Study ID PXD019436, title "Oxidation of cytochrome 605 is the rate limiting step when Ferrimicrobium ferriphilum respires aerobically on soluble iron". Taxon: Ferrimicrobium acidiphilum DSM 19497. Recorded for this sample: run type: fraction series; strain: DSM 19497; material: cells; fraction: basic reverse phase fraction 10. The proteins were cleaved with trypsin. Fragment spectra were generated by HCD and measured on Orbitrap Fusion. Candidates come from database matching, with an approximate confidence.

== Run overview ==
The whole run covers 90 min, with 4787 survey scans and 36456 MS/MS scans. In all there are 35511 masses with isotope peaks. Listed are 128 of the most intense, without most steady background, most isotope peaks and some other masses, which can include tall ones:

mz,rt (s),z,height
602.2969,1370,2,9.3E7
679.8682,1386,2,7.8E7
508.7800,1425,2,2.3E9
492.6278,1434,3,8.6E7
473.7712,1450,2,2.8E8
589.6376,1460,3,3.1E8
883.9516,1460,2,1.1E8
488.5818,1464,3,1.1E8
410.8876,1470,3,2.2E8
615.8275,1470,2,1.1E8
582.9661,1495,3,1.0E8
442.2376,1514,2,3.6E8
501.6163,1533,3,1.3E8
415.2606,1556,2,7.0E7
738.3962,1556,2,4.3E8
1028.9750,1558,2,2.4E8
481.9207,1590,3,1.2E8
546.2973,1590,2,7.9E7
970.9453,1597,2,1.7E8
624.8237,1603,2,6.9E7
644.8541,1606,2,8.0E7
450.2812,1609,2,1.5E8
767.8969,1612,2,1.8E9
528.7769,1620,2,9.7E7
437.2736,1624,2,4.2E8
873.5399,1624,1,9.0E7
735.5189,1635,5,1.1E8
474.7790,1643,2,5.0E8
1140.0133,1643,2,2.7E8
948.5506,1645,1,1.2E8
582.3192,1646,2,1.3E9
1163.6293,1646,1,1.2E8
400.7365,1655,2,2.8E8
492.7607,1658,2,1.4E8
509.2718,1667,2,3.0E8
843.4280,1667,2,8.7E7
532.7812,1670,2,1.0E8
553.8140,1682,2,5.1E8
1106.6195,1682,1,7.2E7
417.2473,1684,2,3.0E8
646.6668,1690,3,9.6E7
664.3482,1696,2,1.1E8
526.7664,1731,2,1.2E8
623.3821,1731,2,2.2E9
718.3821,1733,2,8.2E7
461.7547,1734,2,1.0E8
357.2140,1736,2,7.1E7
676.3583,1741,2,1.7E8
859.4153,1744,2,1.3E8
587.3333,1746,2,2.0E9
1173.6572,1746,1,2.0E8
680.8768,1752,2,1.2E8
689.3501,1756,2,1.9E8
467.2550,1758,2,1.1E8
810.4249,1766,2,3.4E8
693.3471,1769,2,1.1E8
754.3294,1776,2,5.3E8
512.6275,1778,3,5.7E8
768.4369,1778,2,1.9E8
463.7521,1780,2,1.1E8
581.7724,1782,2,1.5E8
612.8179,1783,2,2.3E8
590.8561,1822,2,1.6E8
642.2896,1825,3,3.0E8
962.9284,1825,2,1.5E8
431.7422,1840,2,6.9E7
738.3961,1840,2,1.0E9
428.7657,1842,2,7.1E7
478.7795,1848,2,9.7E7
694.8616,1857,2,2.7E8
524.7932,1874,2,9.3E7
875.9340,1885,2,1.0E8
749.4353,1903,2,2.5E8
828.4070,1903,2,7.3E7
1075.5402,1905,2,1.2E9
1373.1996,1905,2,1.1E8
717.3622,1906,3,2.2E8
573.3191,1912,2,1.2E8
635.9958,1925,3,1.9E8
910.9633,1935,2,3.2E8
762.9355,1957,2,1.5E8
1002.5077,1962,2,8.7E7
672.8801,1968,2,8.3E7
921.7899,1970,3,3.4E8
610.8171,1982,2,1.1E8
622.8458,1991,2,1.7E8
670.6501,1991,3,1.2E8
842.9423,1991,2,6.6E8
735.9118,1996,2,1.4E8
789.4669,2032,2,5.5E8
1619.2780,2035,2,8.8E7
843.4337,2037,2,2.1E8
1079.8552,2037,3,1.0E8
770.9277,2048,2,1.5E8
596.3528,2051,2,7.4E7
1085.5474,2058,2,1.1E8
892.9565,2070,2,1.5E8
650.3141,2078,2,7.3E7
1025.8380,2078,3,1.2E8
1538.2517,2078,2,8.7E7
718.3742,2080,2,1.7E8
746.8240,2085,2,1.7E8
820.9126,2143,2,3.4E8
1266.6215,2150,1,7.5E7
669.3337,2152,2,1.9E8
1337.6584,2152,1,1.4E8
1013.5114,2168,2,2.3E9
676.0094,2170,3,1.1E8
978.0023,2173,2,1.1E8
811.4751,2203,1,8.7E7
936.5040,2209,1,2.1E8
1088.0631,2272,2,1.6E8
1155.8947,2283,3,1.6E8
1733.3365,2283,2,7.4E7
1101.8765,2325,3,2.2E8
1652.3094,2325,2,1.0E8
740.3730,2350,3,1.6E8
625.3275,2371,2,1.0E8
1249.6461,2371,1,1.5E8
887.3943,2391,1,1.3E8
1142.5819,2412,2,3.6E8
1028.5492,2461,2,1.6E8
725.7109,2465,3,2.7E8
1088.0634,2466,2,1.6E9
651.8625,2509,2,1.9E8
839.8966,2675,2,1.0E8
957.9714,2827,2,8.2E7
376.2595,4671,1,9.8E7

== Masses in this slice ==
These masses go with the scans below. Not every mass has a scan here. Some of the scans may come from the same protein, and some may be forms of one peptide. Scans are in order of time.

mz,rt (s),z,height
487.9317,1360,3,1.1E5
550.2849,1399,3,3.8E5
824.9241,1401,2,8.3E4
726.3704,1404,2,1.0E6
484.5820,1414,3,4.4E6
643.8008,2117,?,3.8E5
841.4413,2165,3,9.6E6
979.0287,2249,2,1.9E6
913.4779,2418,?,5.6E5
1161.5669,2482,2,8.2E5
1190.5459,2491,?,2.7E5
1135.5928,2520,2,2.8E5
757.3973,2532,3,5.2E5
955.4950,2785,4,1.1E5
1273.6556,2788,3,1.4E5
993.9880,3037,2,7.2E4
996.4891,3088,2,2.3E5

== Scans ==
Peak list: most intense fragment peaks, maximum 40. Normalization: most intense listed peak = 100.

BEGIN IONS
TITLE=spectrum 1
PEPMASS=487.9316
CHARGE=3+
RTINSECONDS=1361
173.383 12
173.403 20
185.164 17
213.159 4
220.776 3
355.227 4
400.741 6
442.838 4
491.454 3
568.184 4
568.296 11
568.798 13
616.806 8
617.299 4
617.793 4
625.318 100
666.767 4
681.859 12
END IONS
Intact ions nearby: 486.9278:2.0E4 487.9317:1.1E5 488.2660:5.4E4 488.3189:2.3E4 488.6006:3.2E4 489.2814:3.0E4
Rank 1: VINGYDSIRPATR 90%
Fragment ions:
mz,ion
625.318,y11++
185.164,a2
568.798,y10++ iso1
681.859,y12++
568.296,y10++
616.806,y11-NH3++
400.741,y7++
213.159,b2

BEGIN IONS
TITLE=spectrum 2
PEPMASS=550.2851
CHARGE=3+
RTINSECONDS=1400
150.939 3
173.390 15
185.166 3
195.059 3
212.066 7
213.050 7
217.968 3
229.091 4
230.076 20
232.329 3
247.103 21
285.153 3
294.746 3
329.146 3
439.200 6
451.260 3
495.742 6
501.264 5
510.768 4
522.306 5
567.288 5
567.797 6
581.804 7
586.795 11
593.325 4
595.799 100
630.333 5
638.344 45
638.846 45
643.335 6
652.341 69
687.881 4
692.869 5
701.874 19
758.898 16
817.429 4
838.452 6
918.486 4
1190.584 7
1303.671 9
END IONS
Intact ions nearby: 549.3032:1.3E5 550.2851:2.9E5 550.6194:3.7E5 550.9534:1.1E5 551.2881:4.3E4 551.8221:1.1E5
Rank 1: SLLHAASHTTGGGLVNN 99%
Fragment ions:
mz,ion
595.799,b13++
652.341,b14++
247.103,y2
230.076,y2-NH3
701.874,b15++
758.898,b16++
586.795,b13-H2O++
1303.671,b14
1190.584,b13
643.335,b14-H2O++
567.288,b12++
501.264,b10-H2O++
522.306,b5
692.869,b15-H2O++
229.091,y2-H2O
817.429,b8
918.486,b9
451.260,b4
329.146,y3-NH3
285.153,int GGGL

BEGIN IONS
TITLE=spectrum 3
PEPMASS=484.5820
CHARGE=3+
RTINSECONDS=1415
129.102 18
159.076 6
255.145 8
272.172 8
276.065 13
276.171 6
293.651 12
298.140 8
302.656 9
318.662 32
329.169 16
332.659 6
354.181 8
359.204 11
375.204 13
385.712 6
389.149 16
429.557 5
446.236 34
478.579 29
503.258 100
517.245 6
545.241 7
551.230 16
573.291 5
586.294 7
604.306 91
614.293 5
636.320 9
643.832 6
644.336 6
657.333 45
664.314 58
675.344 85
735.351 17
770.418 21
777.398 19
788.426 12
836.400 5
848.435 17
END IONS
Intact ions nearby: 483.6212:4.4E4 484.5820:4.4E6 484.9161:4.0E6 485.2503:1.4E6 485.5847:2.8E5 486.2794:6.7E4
Rank 1: FKDC[Carbamidomethyl]ILATGSSPR 99%
Fragment ions:
mz,ion
503.258,y5
604.306,y6
675.344,y7
664.314,b5
657.333,y7-H2O
446.236,y4
478.579,prec-H2O+++
770.418,y8-H2O
777.398,b6
848.435,b7
551.230,b4
389.149,int DC[Carbamidomethyl]I
329.169,y7-H2O++
276.065,int DC[Carbamidomethyl]
293.651,y6-H2O++
788.426,y8
359.204,y3
302.656,y6++
636.320,a5
255.145,y2-NH3
272.172,y2
586.294,y6-H2O
644.336,y12-H2O++ iso1
643.832,y12-H2O++
276.171,b2
332.659,b5++
385.712,y8-H2O++
517.245,int KDC[Carbamidomethyl]I
159.076,int TG

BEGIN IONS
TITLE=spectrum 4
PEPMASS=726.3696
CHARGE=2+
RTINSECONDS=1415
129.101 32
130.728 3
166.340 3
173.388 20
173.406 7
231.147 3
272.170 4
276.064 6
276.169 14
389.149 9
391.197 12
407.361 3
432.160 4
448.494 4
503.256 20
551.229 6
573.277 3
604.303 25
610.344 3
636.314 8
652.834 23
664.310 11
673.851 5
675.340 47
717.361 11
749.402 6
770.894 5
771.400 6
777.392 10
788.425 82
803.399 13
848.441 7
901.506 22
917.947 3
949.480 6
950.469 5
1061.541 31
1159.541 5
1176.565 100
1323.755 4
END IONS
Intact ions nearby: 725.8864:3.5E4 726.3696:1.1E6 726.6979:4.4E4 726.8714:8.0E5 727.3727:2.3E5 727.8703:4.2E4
The same neutral mass as scan 3, at another charge and at about the same time. Recurring here: that scan's b5, b6, b7, y2, y5, y6, y7 and y8.
Rank 1: FKDC[Carbamidomethyl]ILATGSSPR 99%
Fragment ions:
mz,ion
1176.565,y11
788.425,y8
675.340,y7
1061.541,y10
604.303,y6
652.834,y12++
901.506,y9
503.256,y5
276.169,b2
391.197,b3
717.361,prec-H2O++
664.310,b5
777.392,b6
389.149,int DC[Carbamidomethyl]I
636.314,a5
848.441,b7
551.229,b4
749.402,a6
949.480,b8
771.400,y8-NH3
276.064,int DC[Carbamidomethyl]
1159.541,y11-NH3
272.170,y2

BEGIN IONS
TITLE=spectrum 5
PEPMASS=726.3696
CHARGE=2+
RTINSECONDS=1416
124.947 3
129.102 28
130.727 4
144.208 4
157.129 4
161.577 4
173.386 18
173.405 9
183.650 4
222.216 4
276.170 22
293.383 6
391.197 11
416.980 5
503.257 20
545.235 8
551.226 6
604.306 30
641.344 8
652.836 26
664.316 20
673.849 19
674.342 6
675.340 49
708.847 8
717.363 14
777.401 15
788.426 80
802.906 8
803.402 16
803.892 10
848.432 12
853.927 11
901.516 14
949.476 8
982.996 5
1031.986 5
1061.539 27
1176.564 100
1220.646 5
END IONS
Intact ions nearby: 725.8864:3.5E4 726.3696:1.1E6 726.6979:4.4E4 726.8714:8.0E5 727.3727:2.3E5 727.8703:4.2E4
The same precursor as scan 4 and at about the same time. The peaks in common include scan 4's y5, y6, y7, y8, y9, y10, y11 and y12++.
Rank 1: FKDC[Carbamidomethyl]ILATGSSPR 99%
Fragment ions:
mz,ion
1176.564,y11
788.426,y8
675.340,y7
604.306,y6
1061.539,y10
652.836,y12++
276.170,b2
664.316,b5
503.257,y5
777.401,b6
901.516,y9
717.363,prec-H2O++
848.432,b7
391.197,b3
949.476,b8
551.226,b4

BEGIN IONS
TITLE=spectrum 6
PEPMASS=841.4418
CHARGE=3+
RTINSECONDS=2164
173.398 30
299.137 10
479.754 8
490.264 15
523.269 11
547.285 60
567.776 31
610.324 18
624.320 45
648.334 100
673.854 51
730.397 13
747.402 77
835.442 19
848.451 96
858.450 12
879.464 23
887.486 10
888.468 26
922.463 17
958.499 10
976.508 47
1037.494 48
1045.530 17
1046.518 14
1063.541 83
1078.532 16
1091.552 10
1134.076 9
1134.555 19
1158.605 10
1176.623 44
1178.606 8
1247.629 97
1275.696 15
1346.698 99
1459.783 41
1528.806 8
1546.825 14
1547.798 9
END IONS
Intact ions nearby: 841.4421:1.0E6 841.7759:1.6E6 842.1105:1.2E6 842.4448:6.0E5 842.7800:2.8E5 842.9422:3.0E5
Rank 1: GVVTEDAHIDPIVLSQTVTGSVER 99%
Fragment ions:
mz,ion
648.334,y6
1346.698,b13
1247.629,b12
848.451,y8
1063.541,y10
747.402,y7
547.285,y5
673.854,b13++
1037.494,b10
976.508,y9
624.320,b12++
1176.623,y11
1459.783,b14
567.776,b11++
888.468,b17++
879.464,b17-H2O++
835.442,prec-H2O+++
1134.555,b11
922.463,b9
1045.530,y10-H2O
490.264,y4
1275.696,y12
1046.518,y10-NH3
1546.825,b15
730.397,b14++
523.269,y10-H2O++
958.499,y9-H2O
1158.605,y11-H2O
1134.076,y21++
479.754,y9-H2O++
1528.806,b15-H2O

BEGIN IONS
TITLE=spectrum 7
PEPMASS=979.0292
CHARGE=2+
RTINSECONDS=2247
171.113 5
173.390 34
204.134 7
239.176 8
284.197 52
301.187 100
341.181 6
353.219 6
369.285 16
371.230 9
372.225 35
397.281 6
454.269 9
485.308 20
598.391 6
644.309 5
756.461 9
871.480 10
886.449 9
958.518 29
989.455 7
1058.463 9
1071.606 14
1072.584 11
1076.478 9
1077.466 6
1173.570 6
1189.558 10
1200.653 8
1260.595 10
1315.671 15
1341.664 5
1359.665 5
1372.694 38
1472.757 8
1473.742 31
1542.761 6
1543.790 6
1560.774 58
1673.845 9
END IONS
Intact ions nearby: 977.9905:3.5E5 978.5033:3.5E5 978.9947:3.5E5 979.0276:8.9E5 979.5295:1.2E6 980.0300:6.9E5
Rank 1: IGIISTGDELSDSAILAPGK 99%
Fragment ions:
mz,ion
301.187,y3
1560.774,y16
284.197,b3
1372.694,y14
372.225,y4
1473.742,y15
958.518,y10
485.308,y5
369.285,a4
1315.671,y13
1071.606,y11
871.480,y9
1673.845,y17
886.449,b9
371.230,int GIIS
756.461,y8
1200.653,y12
1472.757,b15
204.134,y2
397.281,b4
598.391,y6
1542.761,y16-H2O
171.113,b2
1341.664,b14-H2O
1359.665,b14

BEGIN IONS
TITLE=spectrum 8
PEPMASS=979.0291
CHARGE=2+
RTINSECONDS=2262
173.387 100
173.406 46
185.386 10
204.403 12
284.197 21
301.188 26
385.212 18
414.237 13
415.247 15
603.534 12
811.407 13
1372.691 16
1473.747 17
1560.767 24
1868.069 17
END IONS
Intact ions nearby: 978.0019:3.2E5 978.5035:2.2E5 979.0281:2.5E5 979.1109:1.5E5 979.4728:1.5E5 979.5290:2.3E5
The same precursor as scan 7 and at about the same time. Recurring here: scan 7's b3, y3, y14, y15 and y16.
Rank 1: IGIISTGDELSDSAILAPGK 90%
Fragment ions:
mz,ion
301.188,y3
1560.767,y16
284.197,b3
1473.747,y15
1372.691,y14

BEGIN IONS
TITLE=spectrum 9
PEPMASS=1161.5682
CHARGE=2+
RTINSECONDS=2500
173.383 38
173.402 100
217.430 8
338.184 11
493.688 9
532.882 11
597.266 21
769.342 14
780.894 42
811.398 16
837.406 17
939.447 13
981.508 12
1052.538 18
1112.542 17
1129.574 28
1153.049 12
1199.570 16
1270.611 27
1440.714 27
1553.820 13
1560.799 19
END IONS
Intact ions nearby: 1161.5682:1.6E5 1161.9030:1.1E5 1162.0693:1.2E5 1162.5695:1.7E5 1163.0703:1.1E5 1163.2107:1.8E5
Rank 1: VPNLDDDLGLAM[Oxidation]AGITIGSDYR 90%
Fragment ions:
mz,ion
1129.574,prec-CH4SO++
1440.714,y14
1270.611,b12
597.266,y5
1052.538,b10
1199.570,y11
811.398,y7
769.342,b7
1553.820,y15
939.447,b9
1153.049,prec-NH3++
981.508,y9
338.184,y2

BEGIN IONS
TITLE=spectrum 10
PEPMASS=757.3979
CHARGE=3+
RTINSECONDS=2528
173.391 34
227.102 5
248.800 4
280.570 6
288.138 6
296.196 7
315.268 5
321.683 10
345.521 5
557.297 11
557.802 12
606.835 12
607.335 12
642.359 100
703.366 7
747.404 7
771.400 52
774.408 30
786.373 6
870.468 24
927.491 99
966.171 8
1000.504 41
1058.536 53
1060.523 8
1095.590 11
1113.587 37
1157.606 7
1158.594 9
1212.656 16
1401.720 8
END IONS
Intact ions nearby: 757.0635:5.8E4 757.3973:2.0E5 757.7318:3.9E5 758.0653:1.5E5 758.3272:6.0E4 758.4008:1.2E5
Rank 1: VTILEM[Oxidation]APEIVMGVEPEIQR 90%
Fragment ions:
mz,ion
642.359,y5
927.491,y8
1058.536,y9
771.400,y6
1000.504,b9
1113.587,b10
774.408,b7
870.468,y7
1212.656,b11
321.683,y5++
296.196,b3-H2O
1157.606,y10
703.366,b6
288.138,int VMG
227.102,int PE

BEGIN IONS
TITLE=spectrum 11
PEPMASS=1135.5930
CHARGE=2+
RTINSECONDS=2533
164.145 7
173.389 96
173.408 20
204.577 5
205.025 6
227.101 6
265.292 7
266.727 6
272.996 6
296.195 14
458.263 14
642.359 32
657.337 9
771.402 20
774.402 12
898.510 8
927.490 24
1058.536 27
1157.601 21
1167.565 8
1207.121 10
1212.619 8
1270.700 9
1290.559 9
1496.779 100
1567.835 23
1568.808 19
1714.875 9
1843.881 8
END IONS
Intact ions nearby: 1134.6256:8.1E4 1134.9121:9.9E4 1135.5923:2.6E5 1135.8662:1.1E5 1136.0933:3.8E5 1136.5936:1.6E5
Same neutral mass as scan 10, in a different charge state and at about the same time. Recurring here: that scan's b7, y5, y6, y8, y9 and y10.
Rank 1: VTILEM[Oxidation]APEIVMGVEPEIQR 99%
Fragment ions:
mz,ion
1496.779,y13
642.359,y5
1058.536,y9
927.490,y8
1567.835,y14
1157.601,y10
771.402,y6
296.195,b3-H2O
774.402,b7
1270.700,y11
1714.875,y15
1843.881,y16
227.101,int PE

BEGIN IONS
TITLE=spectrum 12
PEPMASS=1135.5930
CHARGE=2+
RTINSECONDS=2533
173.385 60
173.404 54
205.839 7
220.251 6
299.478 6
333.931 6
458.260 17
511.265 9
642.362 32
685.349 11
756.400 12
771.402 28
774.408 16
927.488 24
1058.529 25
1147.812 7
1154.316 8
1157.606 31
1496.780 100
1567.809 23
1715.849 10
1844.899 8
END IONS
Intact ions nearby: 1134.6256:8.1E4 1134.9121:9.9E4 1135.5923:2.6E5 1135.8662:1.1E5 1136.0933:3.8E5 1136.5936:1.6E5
Same precursor as scan 11 and at about the same time. Shared peaks include that scan's b7, y5, y6, y8, y9, y10, y13 and y14.
Rank 1: VTILEM[Oxidation]APEIVMGVEPEIQR 90%
Fragment ions:
mz,ion
1496.780,y13
642.362,y5
1157.606,y10
771.402,y6
1058.529,y9
927.488,y8
1567.809,y14
774.408,b7
756.400,b7-H2O
685.349,b6-H2O

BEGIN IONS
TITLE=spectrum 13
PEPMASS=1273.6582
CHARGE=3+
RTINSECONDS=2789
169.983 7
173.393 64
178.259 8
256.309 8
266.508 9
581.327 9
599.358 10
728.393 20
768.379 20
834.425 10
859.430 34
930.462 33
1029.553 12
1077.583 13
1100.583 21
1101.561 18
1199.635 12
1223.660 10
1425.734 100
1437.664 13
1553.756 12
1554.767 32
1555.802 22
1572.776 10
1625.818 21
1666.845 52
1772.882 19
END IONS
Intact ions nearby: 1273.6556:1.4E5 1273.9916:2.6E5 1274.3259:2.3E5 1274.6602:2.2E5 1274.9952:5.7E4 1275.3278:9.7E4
Rank 1: VAAEVAAGQQAGNDATVIPAVIFAEPEVAVAGLGEQEAR 90%
Fragment ions:
mz,ion
1425.734,y14
1666.845,b18
859.430,y8
930.462,y9
1554.767,y15
1100.583,y11
1625.818,y16
1772.882,y17
1437.664,b16-NH3
1553.756,b17
1199.635,y12
599.358,int PAVIFA

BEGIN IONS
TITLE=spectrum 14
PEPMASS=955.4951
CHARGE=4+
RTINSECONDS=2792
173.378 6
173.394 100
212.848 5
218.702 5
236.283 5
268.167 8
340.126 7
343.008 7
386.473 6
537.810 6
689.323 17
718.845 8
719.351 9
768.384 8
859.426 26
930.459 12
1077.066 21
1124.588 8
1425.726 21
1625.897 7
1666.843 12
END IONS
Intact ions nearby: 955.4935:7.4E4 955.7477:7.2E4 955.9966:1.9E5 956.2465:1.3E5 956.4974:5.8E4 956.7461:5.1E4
Same neutral mass as scan 13, at another charge and at about the same time. The peaks in common include scan 13's b18, y8, y9 and y14.
Rank 1: VAAEVAAGQQAGNDATVIPAVIFAEPEVAVAGLGEQEAR 60%
Fragment ions:
mz,ion
859.426,y8
1077.066,y21++
1425.726,y14
689.323,y6
1666.843,b18
930.459,y9
268.167,int PAV
1124.588,y22-H2O++

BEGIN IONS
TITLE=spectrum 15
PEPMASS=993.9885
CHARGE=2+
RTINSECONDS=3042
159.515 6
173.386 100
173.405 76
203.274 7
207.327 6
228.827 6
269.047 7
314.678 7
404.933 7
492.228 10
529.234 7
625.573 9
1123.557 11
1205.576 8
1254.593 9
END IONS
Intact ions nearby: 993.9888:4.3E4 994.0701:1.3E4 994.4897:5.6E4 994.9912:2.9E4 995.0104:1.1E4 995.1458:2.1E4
Rank 1: VPNLDDDLGLAMAGITIGSD 60%
Fragment ions:
mz,ion
1123.557,b11
492.228,y5
1254.593,b12

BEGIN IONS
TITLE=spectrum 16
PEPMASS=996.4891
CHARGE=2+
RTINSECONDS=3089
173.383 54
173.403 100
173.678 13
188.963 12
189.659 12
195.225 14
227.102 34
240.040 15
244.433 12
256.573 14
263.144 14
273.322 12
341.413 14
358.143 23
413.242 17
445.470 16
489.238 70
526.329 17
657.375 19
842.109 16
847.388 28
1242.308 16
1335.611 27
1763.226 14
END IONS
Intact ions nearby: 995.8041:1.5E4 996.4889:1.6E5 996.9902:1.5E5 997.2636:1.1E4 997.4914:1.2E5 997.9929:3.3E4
Rank 1: EVLALMPAYDLTGEPEML 90%
Fragment ions:
mz,ion
489.238,y4
1335.611,y12
358.143,int PEM
657.375,b6
413.242,b4
526.329,b5
263.144,y2

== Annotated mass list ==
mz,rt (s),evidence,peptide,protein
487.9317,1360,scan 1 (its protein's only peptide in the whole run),VINGYDSIRPATR,ccpA1 (rests on one peptide)
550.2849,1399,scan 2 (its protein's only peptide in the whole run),SLLHAASHTTGGGLVNN,purM (rests on one peptide)
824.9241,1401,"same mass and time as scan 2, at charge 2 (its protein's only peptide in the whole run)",SLLHAASHTTGGGLVNN,purM (rests on one peptide)
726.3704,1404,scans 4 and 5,FKDC[Carbamidomethyl]ILATGSSPR,pdhD1
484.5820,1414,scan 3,FKDC[Carbamidomethyl]ILATGSSPR,pdhD1
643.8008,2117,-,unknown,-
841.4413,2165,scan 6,GVVTEDAHIDPIVLSQTVTGSVER,pdhD1
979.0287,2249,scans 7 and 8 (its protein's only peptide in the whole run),IGIISTGDELSDSAILAPGK,moeA (rests on one peptide)
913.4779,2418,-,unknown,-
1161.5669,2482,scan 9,VPNLDDDLGLAM[Oxidation]AGITIGSDYR,pdhD1
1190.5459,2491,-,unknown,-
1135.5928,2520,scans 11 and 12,VTILEM[Oxidation]APEIVMGVEPEIQR,pdhD1
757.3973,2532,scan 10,VTILEM[Oxidation]APEIVMGVEPEIQR,pdhD1
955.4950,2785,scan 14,VAAEVAAGQQAGNDATVIPAVIFAEPEVAVAGLGEQEAR (uncertain),"pdhD1, if the peptide is right"
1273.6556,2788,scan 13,VAAEVAAGQQAGNDATVIPAVIFAEPEVAVAGLGEQEAR,pdhD1
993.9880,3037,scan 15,VPNLDDDLGLAMAGITIGSD (uncertain),"pdhD1, if the peptide is right"
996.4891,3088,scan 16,EVLALMPAYDLTGEPEML,Putative cytochrome P450 124 (A0A0D8FT83)

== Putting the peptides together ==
- Scans 3, 4, 5, 6, 9, 10, 11, 12 and 13: 5 peptides of Dihydrolipoyl dehydrogenase (pdhD1, A0A0D8FUU0). These scans cover residues 75-98, 140-152, 203-222, 276-297 and 333-371 of its 478 residues. Scans 14 and 15 may belong here too.